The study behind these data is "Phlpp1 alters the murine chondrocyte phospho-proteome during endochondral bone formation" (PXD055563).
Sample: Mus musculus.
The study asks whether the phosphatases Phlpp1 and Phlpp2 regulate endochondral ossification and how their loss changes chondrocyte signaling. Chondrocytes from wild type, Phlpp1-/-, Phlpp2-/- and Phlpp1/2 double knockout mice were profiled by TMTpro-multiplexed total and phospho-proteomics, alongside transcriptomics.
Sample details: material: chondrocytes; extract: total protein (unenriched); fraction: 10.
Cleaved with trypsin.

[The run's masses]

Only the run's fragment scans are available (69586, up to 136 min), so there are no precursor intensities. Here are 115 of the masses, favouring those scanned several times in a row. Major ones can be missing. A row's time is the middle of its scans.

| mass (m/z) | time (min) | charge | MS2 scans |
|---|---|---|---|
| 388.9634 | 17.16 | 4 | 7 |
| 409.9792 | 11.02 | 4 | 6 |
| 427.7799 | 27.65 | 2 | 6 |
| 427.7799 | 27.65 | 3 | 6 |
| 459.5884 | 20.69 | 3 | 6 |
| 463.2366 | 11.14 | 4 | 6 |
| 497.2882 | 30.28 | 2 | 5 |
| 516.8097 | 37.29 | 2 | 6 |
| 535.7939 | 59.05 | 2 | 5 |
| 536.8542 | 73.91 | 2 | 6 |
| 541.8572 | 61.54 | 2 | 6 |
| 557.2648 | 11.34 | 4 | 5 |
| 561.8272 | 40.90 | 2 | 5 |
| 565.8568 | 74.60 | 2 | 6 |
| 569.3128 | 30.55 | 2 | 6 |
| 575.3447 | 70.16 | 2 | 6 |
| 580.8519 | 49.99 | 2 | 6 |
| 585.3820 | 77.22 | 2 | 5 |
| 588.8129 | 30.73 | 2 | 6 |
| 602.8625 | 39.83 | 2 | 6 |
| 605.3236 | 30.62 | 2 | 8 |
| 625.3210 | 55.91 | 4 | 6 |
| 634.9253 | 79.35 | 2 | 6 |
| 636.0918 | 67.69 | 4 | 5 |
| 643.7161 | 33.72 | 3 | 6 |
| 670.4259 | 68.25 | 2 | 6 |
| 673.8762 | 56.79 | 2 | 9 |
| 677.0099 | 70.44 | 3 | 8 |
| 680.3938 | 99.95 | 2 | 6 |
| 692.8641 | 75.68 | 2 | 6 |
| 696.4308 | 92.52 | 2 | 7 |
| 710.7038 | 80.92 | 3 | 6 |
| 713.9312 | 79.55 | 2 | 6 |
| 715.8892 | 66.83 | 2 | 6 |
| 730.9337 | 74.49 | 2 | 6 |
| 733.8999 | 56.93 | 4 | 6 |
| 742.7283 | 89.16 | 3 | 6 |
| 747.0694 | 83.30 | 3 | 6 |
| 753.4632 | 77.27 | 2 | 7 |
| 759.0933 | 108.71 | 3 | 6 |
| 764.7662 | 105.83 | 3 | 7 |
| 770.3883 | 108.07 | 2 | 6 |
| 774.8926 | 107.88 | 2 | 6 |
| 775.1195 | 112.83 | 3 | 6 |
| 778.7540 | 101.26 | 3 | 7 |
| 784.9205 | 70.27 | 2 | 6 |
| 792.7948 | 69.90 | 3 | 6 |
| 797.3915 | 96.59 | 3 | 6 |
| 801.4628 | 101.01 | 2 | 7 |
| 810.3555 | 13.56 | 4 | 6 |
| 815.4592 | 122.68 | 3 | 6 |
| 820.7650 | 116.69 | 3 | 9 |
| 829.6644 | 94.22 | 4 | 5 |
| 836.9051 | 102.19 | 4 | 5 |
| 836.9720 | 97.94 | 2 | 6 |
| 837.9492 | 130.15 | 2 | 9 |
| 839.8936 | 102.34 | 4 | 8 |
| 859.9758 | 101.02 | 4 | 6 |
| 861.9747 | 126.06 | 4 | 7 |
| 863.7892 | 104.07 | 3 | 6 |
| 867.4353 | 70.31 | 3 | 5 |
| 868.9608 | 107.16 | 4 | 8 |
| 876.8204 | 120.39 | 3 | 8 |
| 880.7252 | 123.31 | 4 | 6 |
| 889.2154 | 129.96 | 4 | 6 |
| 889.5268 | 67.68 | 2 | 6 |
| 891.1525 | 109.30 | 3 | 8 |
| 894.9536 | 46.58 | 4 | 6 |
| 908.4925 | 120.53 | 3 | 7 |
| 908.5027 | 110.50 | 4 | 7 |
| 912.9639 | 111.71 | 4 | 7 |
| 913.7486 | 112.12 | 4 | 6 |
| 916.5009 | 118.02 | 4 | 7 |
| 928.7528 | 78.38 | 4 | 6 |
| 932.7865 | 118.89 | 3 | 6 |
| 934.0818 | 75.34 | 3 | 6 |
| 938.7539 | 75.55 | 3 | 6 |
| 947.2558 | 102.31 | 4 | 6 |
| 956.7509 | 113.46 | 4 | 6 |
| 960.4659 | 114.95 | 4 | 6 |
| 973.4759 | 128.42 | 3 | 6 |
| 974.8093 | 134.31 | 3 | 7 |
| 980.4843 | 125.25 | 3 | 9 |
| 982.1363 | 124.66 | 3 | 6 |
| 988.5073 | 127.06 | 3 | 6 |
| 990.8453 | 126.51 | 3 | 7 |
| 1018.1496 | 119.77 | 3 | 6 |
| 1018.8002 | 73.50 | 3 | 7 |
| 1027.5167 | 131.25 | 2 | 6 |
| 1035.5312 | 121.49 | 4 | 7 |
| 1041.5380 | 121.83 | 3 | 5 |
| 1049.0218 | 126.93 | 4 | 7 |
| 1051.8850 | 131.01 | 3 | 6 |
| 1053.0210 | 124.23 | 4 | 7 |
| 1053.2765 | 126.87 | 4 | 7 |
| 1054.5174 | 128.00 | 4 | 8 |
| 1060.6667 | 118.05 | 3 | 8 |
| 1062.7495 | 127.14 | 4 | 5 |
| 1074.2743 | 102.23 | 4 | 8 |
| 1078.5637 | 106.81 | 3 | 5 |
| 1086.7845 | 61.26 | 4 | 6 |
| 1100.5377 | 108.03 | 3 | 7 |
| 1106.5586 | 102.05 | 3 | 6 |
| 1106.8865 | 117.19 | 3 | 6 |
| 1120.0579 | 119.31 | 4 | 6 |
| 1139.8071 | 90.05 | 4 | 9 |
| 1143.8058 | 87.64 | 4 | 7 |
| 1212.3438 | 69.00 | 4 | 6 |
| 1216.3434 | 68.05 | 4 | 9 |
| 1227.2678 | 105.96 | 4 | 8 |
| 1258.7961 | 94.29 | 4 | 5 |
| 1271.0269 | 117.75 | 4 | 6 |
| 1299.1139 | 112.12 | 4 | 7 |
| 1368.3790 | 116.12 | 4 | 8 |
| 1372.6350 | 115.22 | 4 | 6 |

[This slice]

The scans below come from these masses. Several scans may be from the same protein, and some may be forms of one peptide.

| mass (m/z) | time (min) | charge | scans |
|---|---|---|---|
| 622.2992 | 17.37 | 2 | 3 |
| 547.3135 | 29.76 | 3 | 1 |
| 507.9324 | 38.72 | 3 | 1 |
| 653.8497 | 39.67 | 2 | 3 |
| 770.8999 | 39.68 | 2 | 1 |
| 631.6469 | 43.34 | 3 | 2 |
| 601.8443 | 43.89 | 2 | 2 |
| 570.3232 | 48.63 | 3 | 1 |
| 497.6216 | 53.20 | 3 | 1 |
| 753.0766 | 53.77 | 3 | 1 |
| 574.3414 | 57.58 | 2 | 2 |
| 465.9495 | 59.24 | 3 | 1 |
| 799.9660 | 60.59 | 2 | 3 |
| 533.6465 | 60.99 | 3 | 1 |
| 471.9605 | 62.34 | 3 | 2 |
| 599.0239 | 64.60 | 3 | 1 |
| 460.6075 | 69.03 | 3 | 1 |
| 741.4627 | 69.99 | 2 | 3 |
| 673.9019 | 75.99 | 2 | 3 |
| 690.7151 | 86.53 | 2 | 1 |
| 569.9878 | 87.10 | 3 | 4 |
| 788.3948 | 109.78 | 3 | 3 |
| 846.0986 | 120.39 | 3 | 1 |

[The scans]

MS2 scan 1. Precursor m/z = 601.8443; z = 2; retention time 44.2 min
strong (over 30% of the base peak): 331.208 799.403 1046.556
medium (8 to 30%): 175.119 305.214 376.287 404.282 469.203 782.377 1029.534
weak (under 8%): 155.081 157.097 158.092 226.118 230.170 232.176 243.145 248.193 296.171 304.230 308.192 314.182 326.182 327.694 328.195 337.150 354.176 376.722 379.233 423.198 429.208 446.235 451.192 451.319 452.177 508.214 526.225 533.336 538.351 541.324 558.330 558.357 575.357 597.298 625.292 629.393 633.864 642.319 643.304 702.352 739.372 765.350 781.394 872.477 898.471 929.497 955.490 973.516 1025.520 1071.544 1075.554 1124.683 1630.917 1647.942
Explained peaks:
y1: 175.119
y3: 331.208
y4: 446.235
y7: 702.352
y8: 799.403
b1: 404.282
b3: 558.357
b4: 629.393
b6: 872.477
b7: 929.497
y1-NH3: 158.092
y3-NH3: 314.182
y4-NH3: 429.208
y8-H2O: 781.394
y8-NH3: 782.377
a1: 376.287
PG internal: 155.081
GV internal: 157.097
PGA internal: 226.118
PGAQ internal: 354.176
PGAQD internal: 469.203
PGAQDG internal: 526.225
intact tag: 305.214
Sequence: (+304.21)-VPGAQDGVR (99%)

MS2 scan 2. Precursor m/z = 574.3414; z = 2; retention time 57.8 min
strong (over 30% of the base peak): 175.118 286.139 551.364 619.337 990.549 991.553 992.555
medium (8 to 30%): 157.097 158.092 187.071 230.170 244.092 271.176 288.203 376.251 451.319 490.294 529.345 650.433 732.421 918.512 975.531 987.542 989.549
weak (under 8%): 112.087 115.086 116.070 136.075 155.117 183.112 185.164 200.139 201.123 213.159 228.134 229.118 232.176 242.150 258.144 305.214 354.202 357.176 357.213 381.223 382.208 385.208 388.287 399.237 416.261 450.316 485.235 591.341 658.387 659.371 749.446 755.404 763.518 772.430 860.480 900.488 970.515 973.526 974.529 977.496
Explained peaks:
y1: 175.118
y2: 288.203
y3: 416.261
y4: 529.345
y5: 658.387
y6: 772.430
b1: 376.251
b2: 490.294
b3: 619.337
b4: 732.421
b5: 860.480
y1-NH3: 158.092
y2-NH3: 271.176
y3-NH3: 399.237
y6-NH3: 755.404
a3: 591.341
NEL internal: 357.176
NELQ internal: 485.235
immonium R-NH3: 112.087
intact tag: 305.214
Sequence: (+304.21)-ANELQLR (99%)

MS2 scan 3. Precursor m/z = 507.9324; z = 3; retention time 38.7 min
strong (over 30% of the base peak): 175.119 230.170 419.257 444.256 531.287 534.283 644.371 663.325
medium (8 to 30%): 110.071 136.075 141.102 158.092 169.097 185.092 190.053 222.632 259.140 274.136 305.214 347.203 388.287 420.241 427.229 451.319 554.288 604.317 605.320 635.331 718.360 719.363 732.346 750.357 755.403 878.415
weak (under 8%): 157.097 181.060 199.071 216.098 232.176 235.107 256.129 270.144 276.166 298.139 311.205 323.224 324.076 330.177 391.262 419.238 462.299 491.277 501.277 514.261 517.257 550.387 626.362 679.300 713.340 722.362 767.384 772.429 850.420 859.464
Explained peaks:
y1: 175.119
y2: 276.166
y3: 347.203
y4: 444.256
y4++: 222.632
y5: 531.287
y6: 644.371
y7: 772.429
y8: 859.464
b1: 419.257
b2: 534.283
b3: 663.325
b4: 750.357
b5: 878.415
y1-NH3: 158.092
y2-NH3: 259.140
y3-NH3: 330.177
y4-NH3: 427.229
y5-NH3: 514.261
y6-H2O: 626.362
y7-NH3: 755.403
b2-NH3: 517.257
b4-H2O: 732.346
a1: 391.262
a3: 635.331
a4: 722.362
a5: 850.420
PA-CO internal: 141.102
SP-CO internal: 157.097
PA internal: 169.097
SP internal: 185.092
SQ internal: 216.098
SPA internal: 256.129
PAT internal: 270.144
intact tag: 305.214
Sequence: (+304.21)-NDESQLSPATR (99%)

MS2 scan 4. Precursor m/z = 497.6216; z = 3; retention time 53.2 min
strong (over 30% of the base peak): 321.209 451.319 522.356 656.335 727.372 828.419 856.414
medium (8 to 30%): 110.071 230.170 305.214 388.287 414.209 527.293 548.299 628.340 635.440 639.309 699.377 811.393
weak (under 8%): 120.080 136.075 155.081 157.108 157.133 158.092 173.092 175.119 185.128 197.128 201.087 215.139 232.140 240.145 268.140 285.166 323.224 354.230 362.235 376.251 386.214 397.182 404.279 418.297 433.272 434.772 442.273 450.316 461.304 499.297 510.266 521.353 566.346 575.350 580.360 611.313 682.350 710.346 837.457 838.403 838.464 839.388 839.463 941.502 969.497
Explained peaks:
y1: 451.319
y2: 522.356
y3: 635.440
b2: 285.166
b3: 414.209
b4: 527.293
b5: 656.335
b6: 727.372
b7: 856.414
b8: 969.497
b2-NH3: 268.140
b3-NH3: 397.182
b4-NH3: 510.266
b5-NH3: 639.309
b6-NH3: 710.346
b7-H2O: 838.403
b7-NH3: 839.388
a3: 386.214
a4: 499.297
a5: 628.340
a6: 699.377
a7: 828.419
a8: 941.502
LA-CO internal: 157.133
EA-CO internal: 173.092
LA internal: 185.128
EA internal: 201.087
intact tag: 305.214
Sequence: RQELEAELAK(+304.21) (99%)

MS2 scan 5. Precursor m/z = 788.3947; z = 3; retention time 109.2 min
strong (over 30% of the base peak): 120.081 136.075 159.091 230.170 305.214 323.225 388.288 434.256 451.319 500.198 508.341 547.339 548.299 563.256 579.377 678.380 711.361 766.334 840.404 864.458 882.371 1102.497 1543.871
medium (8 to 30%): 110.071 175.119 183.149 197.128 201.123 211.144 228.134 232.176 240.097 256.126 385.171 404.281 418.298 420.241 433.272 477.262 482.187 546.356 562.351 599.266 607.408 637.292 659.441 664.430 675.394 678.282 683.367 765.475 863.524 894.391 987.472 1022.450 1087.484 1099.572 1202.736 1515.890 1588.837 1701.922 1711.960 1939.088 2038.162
Explained peaks:
y1: 175.119
y4: 563.256
y5: 678.282
y7: 882.371
b1: 434.256
immonium F: 120.081
immonium W: 159.091
intact tag: 305.214
Sequence: (+304.21)-EK(+304.21)EEEEVGFDWSDR (70%)

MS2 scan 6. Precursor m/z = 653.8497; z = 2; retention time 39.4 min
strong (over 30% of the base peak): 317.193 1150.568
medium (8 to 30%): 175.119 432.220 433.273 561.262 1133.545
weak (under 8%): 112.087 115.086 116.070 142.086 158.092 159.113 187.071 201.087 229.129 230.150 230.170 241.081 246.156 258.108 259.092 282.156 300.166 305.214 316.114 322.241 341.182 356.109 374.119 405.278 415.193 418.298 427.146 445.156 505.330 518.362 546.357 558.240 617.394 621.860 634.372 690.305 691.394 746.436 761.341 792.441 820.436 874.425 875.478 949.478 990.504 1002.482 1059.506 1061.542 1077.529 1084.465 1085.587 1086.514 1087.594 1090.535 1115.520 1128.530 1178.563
Explained peaks:
y1: 175.119
y2: 246.156
y3: 317.193
y4: 432.220
y5: 561.262
y6: 690.305
y7: 761.341
y8: 874.425
b1: 433.273
b2: 546.357
b3: 617.394
b4: 746.436
b5: 875.478
b6: 990.504
b7: 1061.542
y1-NH3: 158.092
y2-NH3: 229.129
y3-NH3: 300.166
y4-NH3: 415.193
a1: 405.278
a2: 518.362
DA internal: 187.071
AE internal: 201.087
EE-H2O internal: 241.081
DAA internal: 258.108
EE internal: 259.092
EDA internal: 316.114
EED-H2O internal: 356.109
EED internal: 374.119
AEED internal: 445.156
immonium R-NH3: 112.087
intact tag: 305.214
Sequence: (+304.21)-QLAEEDAAR (99%)

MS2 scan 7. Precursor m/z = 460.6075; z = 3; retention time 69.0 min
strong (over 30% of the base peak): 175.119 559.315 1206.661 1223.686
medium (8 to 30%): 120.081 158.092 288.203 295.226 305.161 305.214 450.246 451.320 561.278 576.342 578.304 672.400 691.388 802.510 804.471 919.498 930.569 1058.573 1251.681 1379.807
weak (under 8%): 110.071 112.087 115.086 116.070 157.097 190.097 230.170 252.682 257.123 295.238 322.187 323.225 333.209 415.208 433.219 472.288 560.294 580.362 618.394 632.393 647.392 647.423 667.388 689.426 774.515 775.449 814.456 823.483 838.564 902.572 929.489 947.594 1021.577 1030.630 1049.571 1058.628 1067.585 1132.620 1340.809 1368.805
Explained peaks:
y1: 175.119
y2: 322.187
y3: 450.246
y4: 578.304
y5: 691.388
y6: 804.471
y7: 919.498
b2: 576.342
b3: 689.426
b4: 802.510
b5: 930.569
b6: 1058.628
y1-NH3: 158.092
y2-NH3: 305.161
y3-NH3: 433.219
y4-H2O: 560.294
y4-NH3: 561.278
b2-NH3: 559.315
b3-NH3: 672.400
a4: 774.515
a5: 902.572
a6: 1030.630
precursor: 1379.807
QQ internal: 257.123
immonium R-NH3: 112.087
immonium F: 120.081
intact tag: 305.214
Sequence: (+304.21)-RDLLQQFR (99%)

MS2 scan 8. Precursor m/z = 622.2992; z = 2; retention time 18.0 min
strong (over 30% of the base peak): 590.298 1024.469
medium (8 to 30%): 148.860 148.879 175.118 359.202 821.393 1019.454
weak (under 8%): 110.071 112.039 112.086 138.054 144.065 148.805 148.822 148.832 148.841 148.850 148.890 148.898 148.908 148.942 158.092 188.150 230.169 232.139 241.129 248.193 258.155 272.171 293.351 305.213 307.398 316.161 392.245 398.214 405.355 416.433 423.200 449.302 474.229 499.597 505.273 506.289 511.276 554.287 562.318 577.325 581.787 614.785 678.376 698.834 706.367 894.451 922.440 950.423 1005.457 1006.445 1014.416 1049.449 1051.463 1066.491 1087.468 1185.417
Explained peaks:
y1: 175.118
y3: 423.200
b1: 392.245
b2: 506.289
b3: 577.325
b4: 706.367
b5: 821.393
b6: 922.440
y1-NH3: 158.092
y2-CH4SO: 258.155
y3-CH4SO: 359.202
y4-CH4SO: 474.229
b7-H2O: 1051.463
a4: 678.376
a6: 894.451
precursor-CH4SO++: 590.298
immonium R-NH3: 112.086
intact tag: 305.213
Sequence: (+304.21)-SNAEDTM(+15.99)R (90%)

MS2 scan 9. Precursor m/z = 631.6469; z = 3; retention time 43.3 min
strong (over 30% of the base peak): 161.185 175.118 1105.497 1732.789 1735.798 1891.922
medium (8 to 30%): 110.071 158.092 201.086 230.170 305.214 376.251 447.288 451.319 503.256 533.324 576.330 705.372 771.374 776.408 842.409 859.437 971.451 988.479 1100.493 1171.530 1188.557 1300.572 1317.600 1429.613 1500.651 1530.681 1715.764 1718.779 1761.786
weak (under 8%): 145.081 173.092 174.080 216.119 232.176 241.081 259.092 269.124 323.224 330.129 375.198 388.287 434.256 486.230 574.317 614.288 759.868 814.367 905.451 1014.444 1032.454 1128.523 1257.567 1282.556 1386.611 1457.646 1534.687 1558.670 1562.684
Explained peaks:
y1: 175.118
y3: 375.198
y4: 503.256
y7: 859.437
y8: 988.479
y10: 1188.557
y11: 1317.600
b1: 376.251
b2: 447.288
b3: 576.330
b4: 705.372
b5: 776.408
b6: 905.451
b11++: 759.868
y1-NH3: 158.092
y4-NH3: 486.230
y5-H2O: 614.288
y6-NH3: 771.374
y7-NH3: 842.409
y8-NH3: 971.451
y9-NH3: 1100.493
y10-NH3: 1171.530
y11-NH3: 1300.572
y12-NH3: 1429.613
y13-NH3: 1500.651
AEE internal: 330.129
intact tag: 305.214
Sequence: (+304.21)-AAEEAEEAREQAER (99%)

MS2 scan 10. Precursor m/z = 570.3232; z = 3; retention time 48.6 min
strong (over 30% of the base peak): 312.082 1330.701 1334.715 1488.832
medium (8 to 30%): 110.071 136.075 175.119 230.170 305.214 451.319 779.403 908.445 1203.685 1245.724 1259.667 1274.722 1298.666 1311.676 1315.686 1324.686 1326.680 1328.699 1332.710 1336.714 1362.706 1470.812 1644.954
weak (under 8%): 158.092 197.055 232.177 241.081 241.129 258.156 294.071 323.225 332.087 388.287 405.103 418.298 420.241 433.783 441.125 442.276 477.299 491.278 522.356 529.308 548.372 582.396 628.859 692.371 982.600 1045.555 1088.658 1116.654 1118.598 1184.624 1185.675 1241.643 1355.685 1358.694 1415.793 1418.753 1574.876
Explained peaks:
y1: 175.119
b2++: 433.783
b3++: 477.299
b4: 1116.654
b5: 1203.685
b6: 1274.722
y1-NH3: 158.092
y2-CH4SO: 258.156
y4-CH4SO: 442.276
y5-CH4SO: 529.308
y6-CH4SO: 692.371
y7-CH4SO: 779.403
y8-CH4SO: 908.445
b5-H2O: 1185.675
b6-H2O++: 628.859
a4: 1088.658
immonium Y: 136.075
intact tag: 305.214
Sequence: (+304.21)-K(+304.21)ESYSALM(+15.99)R (90%)

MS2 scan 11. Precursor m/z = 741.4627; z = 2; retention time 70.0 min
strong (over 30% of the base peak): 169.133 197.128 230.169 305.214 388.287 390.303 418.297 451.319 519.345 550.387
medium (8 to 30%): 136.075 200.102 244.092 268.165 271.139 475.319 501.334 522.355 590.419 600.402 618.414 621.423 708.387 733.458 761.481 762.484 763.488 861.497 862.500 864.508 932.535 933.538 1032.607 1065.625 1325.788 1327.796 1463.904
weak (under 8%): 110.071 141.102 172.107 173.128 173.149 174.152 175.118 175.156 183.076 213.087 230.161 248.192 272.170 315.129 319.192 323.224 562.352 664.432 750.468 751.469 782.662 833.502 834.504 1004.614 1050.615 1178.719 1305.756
Explained peaks:
y1: 451.319
y2: 550.387
y3: 621.423
y4: 750.468
y5: 864.508
b1: 418.297
b2: 519.345
b3: 618.414
b5: 861.497
b6: 932.535
b2-H2O: 501.334
b3-H2O: 600.402
a1: 390.303
a3: 590.419
a5: 833.502
NEA internal: 315.129
intact tag: 305.214
Sequence: (+304.21)-LTVNEAVK(+304.21) (99%)

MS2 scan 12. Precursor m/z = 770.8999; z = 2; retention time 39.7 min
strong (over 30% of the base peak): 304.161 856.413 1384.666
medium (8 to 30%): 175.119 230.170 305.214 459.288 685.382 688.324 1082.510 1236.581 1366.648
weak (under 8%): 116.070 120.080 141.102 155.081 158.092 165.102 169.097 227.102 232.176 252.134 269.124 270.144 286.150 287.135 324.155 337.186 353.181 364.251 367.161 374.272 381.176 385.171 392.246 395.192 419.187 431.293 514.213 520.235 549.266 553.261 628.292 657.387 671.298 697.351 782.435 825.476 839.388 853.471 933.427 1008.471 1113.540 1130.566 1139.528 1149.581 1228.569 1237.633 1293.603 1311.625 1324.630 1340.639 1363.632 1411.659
Explained peaks:
y1: 175.119
y2: 304.161
y3: 419.187
y4: 520.235
y6: 688.324
y8: 856.413
y10: 1082.510
y11: 1139.528
b2: 459.288
b4: 685.382
b5: 782.435
b6: 853.471
b10: 1237.633
y1-NH3: 158.092
y2-H2O: 286.150
y2-NH3: 287.135
y6-NH3: 671.298
y8-NH3: 839.388
a1: 374.272
a2: 431.293
a4: 657.387
a6: 825.476
PA-CO internal: 141.102
GP internal: 155.081
PA internal: 169.097
PE internal: 227.102
PAT-H2O internal: 252.134
PAT internal: 270.144
PEP internal: 324.155
PAPA internal: 337.186
GPEP internal: 381.176
PATD internal: 385.171
PEPA internal: 395.192
PATDE internal: 514.213
PAPATD internal: 553.261
intact tag: 305.214
Sequence: (+304.21)-PGPEPAPATDER (99%)

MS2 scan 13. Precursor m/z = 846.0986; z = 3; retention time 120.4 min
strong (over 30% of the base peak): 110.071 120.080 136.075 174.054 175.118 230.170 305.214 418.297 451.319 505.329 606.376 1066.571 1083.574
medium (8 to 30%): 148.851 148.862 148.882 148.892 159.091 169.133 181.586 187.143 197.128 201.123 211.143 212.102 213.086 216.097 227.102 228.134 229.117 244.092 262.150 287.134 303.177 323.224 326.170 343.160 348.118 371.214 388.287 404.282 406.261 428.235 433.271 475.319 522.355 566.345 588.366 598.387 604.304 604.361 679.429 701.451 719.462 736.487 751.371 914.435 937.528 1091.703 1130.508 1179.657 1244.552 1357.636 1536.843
Explained peaks:
y1: 175.118
y2: 303.177
y5: 604.304
y6: 751.371
y7: 914.435
y9: 1130.508
y10: 1244.552
y11: 1357.636
b1: 406.261
b2: 505.329
b3: 606.376
b4: 719.462
b5: 937.528
b6: 1066.571
b7: 1179.657
b3-H2O: 588.366
b4-H2O: 701.451
immonium F: 120.080
immonium Y: 136.075
immonium W: 159.091
intact tag: 305.214
Sequence: (+304.21)-TVTIW(+31.99)EIINSEYFTAEQR (90%)

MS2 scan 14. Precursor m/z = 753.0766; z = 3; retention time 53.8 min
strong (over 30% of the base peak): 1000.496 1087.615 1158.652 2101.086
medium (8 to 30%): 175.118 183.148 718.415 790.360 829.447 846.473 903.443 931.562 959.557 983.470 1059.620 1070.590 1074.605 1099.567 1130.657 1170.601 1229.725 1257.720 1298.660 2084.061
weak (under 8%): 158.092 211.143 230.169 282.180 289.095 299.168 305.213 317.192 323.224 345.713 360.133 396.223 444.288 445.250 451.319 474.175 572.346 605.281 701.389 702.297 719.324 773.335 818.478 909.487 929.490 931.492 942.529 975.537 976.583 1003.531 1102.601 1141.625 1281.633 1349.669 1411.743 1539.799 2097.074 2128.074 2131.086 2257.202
Explained peaks:
y1: 175.118
y3: 317.192
y4: 445.250
y5: 605.281
y6: 719.324
y7: 790.360
y8: 903.443
y9: 1000.496
y10: 1099.567
y11: 1170.601
y12: 1298.660
y13: 1411.743
y14: 1539.799
b3: 718.415
b4: 846.473
b5: 959.557
b6: 1087.615
b7: 1158.652
b8: 1257.720
y1-NH3: 158.092
y6-NH3: 702.297
y7-NH3: 773.335
y9-NH3: 983.470
y12-NH3: 1281.633
b2-NH3: 572.346
b3-NH3: 701.389
b4-NH3: 829.447
b5-NH3: 942.529
b6-NH3: 1070.590
b7-NH3: 1141.625
a4: 818.478
a5: 931.562
a6: 1059.620
a7: 1130.657
a8: 1229.725
precursor: 2257.202
PI-CO internal: 183.148
PI internal: 211.143
PIA internal: 282.180
C(+57.02)Q internal: 289.095
QAV internal: 299.168
C(+57.02)QA internal: 360.133
QAVP internal: 396.223
ANC(+57.02)Q internal: 474.175
intact tag: 305.213
Sequence: (+304.21)-RQEQIQAVPIANC(+57.02)QAAR (99%)

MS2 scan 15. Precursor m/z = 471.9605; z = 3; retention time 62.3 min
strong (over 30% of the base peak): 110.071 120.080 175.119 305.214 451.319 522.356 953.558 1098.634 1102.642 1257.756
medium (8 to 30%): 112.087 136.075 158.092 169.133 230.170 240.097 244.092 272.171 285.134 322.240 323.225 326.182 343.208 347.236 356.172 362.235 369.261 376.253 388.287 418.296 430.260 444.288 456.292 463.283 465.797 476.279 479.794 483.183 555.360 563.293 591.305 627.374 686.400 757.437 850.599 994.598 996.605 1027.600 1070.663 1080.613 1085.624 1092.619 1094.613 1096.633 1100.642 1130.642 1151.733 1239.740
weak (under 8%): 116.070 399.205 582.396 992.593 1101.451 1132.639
Explained peaks:
y1: 175.119
y3: 343.208
y4: 456.292
y5: 555.360
y6: 686.400
y7: 757.437
y9: 953.558
b5++: 430.260
b6++: 479.794
y1-NH3: 158.092
y3-NH3: 326.182
immonium R-NH3: 112.087
intact tag: 305.214
Sequence: (+304.21)-RPVAMVIPAR (99%)

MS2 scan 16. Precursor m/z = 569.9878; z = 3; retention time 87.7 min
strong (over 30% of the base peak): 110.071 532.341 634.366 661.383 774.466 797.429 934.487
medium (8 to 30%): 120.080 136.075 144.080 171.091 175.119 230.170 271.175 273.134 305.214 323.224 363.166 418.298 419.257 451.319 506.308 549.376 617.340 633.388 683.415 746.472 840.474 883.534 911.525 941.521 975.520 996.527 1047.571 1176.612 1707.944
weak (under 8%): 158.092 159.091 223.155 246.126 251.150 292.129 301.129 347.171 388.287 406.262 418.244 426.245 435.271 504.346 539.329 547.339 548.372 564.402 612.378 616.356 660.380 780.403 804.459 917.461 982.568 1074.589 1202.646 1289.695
Explained peaks:
y1: 175.119
y3: 435.271
y4: 506.308
y5: 634.366
y6: 797.429
y7: 934.487
y8: 1047.571
y9: 1176.612
y10: 1289.695
b1: 419.257
b2: 532.341
b3: 661.383
b4: 774.466
b5: 911.525
b6: 1074.589
b7: 1202.646
y1-NH3: 158.092
y2-NH3: 271.175
y3-NH3: 418.244
y5-NH3: 617.340
y6-NH3: 780.403
y7-NH3: 917.461
a2: 504.346
a3: 633.388
a4: 746.472
a5: 883.534
precursor: 1707.944
LH-CO internal: 223.155
LH internal: 251.150
HY-CO internal: 273.134
YQ internal: 292.129
HY internal: 301.129
QAF internal: 347.171
YQA internal: 363.166
immonium H: 110.071
immonium F: 120.080
immonium Y: 136.075
intact tag: 305.214
Sequence: (+304.21)-NLELHYQAFLR (99%)

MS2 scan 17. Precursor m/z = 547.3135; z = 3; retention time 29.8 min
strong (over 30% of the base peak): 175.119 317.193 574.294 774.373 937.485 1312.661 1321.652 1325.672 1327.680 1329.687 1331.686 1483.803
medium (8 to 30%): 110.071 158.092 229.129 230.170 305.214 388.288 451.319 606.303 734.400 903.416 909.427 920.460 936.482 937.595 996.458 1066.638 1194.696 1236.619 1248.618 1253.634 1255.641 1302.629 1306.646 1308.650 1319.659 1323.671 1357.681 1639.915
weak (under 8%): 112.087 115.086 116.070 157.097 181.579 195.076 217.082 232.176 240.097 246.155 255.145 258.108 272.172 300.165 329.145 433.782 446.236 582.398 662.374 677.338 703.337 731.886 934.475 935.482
Explained peaks:
y1: 175.119
y2: 246.155
y3: 317.193
y4: 446.236
y5: 574.294
y6: 703.337
y7: 774.373
y8: 903.416
b2++: 433.782
b3: 937.595
b4: 1066.638
b5: 1194.696
b6++: 662.374
y1-NH3: 158.092
y2-NH3: 229.129
y3-NH3: 300.165
precursor: 1639.915
AEQ internal: 329.145
immonium R-NH3: 112.087
intact tag: 305.214
Sequence: (+304.21)-K(+304.21)EAEQEAAR (99%)

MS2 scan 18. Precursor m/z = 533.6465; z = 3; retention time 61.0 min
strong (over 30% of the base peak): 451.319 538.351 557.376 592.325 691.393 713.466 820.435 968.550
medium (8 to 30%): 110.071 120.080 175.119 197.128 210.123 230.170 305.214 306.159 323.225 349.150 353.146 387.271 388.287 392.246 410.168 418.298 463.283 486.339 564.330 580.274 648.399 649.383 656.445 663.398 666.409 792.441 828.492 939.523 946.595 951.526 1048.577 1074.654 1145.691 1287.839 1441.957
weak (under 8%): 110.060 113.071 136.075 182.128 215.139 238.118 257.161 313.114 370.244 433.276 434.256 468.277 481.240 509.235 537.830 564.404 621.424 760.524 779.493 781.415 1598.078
Explained peaks:
y1: 451.319
y2: 538.351
y3: 666.409
y4: 779.493
b1: 392.246
b2: 463.283
b3: 592.325
b4: 691.393
b5: 820.435
y3-H2O: 648.399
y3-NH3: 649.383
a3: 564.330
a4: 663.398
a5: 792.441
intact tag: 305.214
Sequence: (+304.21)-SAEVELQSK(+304.21) (99%)

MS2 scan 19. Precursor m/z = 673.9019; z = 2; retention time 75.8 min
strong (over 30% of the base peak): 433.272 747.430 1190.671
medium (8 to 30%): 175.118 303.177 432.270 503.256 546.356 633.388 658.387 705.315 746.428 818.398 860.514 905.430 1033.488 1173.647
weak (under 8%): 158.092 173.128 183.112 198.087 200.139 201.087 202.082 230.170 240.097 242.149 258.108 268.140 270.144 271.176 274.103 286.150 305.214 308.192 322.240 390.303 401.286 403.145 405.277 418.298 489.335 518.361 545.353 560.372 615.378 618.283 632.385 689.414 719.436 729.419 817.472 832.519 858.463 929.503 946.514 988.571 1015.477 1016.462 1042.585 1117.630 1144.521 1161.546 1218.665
Explained peaks:
y1: 175.118
y3: 401.286
y5: 658.387
y7: 858.463
y8: 929.503
b1: 418.298
b2: 489.335
b3: 560.372
b4: 689.414
b5: 817.472
b6: 946.514
y1-NH3: 158.092
y2-NH3: 271.176
a1: 390.303
intact tag: 305.214
Sequence: (+304.21)-LAAEQELIR (99%)
Looks chimeric with: (+304.21)-QISNLQQSISDAEQR (3+), giving y2 303.177, y4 503.256, b2 546.356, y5 618.283, b3 633.388, y6 705.315, b4 747.430, y7 818.398, b5 860.514, y8 905.430, b6 988.571, y9 1033.488, y10 1161.546

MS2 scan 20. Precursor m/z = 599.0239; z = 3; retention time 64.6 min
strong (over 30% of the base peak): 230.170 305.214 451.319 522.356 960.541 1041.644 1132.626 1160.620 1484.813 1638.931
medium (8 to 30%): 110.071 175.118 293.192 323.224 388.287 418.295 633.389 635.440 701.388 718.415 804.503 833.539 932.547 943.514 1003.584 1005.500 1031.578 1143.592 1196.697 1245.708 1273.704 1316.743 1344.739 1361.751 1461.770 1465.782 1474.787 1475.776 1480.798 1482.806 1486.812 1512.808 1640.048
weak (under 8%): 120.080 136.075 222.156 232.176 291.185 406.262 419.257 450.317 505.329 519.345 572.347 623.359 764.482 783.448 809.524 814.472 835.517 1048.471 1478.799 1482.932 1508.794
Compared with scan 4, this peptide measures about 304.21 Da heavier. Recurring here: that scan's y1, y2 and y3. Shifted by that mass: scan 4's b3 to 718.415, b5 to 960.541, b6 to 1031.578, b7 to 1160.620, b8 to 1273.704.
Explained peaks:
y1: 451.319
y2: 522.356
y3: 635.440
y4: 764.482
y5: 835.517
b3: 718.415
b5: 960.541
b6: 1031.578
b7: 1160.620
b8: 1273.704
b9: 1344.739
y2-NH3: 505.329
y9-H2O: 1316.743
b2-NH3: 572.347
b3-NH3: 701.388
b4-NH3: 814.472
b5-NH3: 943.514
b7-NH3: 1143.592
a5: 932.547
a6: 1003.584
a7: 1132.626
a8: 1245.708
intact tag: 305.214
Sequence: (+304.21)-RQELEAELAK(+304.21) (99%)

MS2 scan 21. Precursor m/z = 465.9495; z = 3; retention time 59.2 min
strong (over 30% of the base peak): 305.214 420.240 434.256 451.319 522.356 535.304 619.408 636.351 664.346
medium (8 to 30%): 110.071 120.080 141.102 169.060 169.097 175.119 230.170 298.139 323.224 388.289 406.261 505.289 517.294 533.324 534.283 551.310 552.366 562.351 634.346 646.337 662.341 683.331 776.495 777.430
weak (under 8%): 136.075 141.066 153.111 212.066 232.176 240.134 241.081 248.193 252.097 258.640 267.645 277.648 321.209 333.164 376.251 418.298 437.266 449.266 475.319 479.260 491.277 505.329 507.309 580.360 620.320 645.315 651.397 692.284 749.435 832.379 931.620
Explained peaks:
y1: 451.319
y2: 522.356
y3: 619.408
b1: 434.256
b2: 535.304
b3: 664.346
b4: 777.430
y2-NH3: 505.329
b2-H2O: 517.294
b3-H2O: 646.337
a1: 406.261
a2: 507.309
a3: 636.351
a4: 749.435
PA-CO internal: 141.102
PA internal: 169.097
intact tag: 305.214
Sequence: (+304.21)-ETELPAK(+304.21) (98%)

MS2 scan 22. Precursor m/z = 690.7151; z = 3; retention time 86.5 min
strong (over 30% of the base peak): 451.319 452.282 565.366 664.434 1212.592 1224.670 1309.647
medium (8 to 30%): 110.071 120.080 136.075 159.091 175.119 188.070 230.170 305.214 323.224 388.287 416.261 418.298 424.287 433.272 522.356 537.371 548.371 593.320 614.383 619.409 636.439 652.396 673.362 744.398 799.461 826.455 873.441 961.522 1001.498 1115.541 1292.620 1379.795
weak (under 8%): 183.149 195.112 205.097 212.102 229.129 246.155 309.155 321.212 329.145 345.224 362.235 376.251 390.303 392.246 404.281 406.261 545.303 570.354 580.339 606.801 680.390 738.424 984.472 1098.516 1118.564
Explained peaks:
y1: 175.119
y2: 246.155
y3: 345.224
y4: 416.261
y5: 545.303
y6: 673.362
y7: 744.398
y8: 873.441
y9: 1001.498
y10: 1115.541
y11: 1212.592
y11++: 606.801
y12: 1309.647
b1: 452.282
b2: 565.366
b3: 664.434
y2-NH3: 229.129
y9-NH3: 984.472
y10-NH3: 1098.516
y12-NH3: 1292.620
a1: 424.287
a2: 537.371
a3: 636.439
PP internal: 195.112
PN internal: 212.102
PPN internal: 309.155
QEA internal: 329.145
immonium F: 120.080
intact tag: 305.214
Sequence: (+304.21)-FLVPPPNQEAQEAVAR (99%)

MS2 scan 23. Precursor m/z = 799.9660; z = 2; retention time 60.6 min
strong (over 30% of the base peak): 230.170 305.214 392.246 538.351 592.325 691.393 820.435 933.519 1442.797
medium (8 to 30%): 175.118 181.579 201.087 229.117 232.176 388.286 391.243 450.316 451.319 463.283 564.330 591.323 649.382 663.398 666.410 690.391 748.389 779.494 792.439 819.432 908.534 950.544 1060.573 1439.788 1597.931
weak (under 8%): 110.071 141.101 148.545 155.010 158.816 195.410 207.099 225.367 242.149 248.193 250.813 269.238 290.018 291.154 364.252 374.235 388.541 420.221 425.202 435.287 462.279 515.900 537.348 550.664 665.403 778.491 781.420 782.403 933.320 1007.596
The same neutral mass as scan 18, at another charge and at about the same time. The peaks in common include that scan's b2, b3, b4, b5, y1, y2, y3 and y4.
Explained peaks:
y1: 451.319
y2: 538.351
y3: 666.410
y4: 779.494
y5: 908.534
y6: 1007.596
b1: 392.246
b2: 463.283
b3: 592.325
b4: 691.393
b5: 820.435
b6: 933.519
y3-NH3: 649.382
a1: 364.252
a2: 435.287
a3: 564.330
a4: 663.398
a5: 792.439
AE internal: 201.087
EV internal: 229.117
LQ internal: 242.149
intact tag: 305.214
Sequence: (+304.21)-SAEVELQSK(+304.21) (99%)

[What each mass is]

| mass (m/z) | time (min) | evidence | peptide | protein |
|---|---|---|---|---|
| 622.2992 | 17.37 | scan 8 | (+304.21)-SNAEDTM(+15.99)R | Plec |
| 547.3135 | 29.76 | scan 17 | (+304.21)-K(+304.21)EAEQEAAR | Plec |
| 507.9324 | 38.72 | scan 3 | (+304.21)-NDESQLSPATR | Plec |
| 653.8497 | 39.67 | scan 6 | (+304.21)-QLAEEDAAR | Plec |
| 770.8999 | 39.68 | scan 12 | (+304.21)-PGPEPAPATDER | Plec |
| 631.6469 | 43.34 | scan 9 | (+304.21)-AAEEAEEAREQAER | Plec |
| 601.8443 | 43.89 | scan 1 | (+304.21)-VPGAQDGVR | Plec |
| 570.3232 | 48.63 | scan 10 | (+304.21)-K(+304.21)ESYSALM(+15.99)R | Plec |
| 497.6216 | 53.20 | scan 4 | RQELEAELAK(+304.21) | Plec |
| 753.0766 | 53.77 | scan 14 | (+304.21)-RQEQIQAVPIANC(+57.02)QAAR | Plec |
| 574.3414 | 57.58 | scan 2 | (+304.21)-ANELQLR | Plec |
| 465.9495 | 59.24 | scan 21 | (+304.21)-ETELPAK(+304.21) | Plec |
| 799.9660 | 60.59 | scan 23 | (+304.21)-SAEVELQSK(+304.21) | Plec |
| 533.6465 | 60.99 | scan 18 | (+304.21)-SAEVELQSK(+304.21) | Plec |
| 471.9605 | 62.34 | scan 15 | (+304.21)-RPVAMVIPAR | Plec |
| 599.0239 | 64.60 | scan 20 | (+304.21)-RQELEAELAK(+304.21) | Plec |
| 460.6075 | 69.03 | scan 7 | (+304.21)-RDLLQQFR | Plec |
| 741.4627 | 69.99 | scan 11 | (+304.21)-LTVNEAVK(+304.21) | Plec |
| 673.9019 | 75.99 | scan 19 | (+304.21)-LAAEQELIR | Plec |
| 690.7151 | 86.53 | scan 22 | (+304.21)-FLVPPPNQEAQEAVAR | Plec |
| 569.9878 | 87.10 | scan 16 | (+304.21)-NLELHYQAFLR | Plec |
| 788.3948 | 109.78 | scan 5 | (+304.21)-EK(+304.21)EEEEVGFDWSDR (uncertain) | Plec, if the peptide is right |
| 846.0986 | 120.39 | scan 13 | (+304.21)-TVTIW(+31.99)EIINSEYFTAEQR | Plec |

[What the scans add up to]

- Scans 1, 2, 3, 4, 6, 7, 8, 9, 10, 11, 12, 13, 14, 15, 16, 17, 18, 19, 20, 21, 22 and 23: 20 peptides of Plectin (Plec, Q9QXS1). These scans cover residues 102-111, 172-183, 413-428, 474-480, 722-732, 800-808, 1001-1016, 1073-1083, 1374-1390, 1718-1726, 1854-1862, 1895-1904, 1963-1971, 2098-2105, 2234-2247, 2285-2293, 2892-2899 and 3065-3090 of its 4691 residues. Scan 5 may belong here too.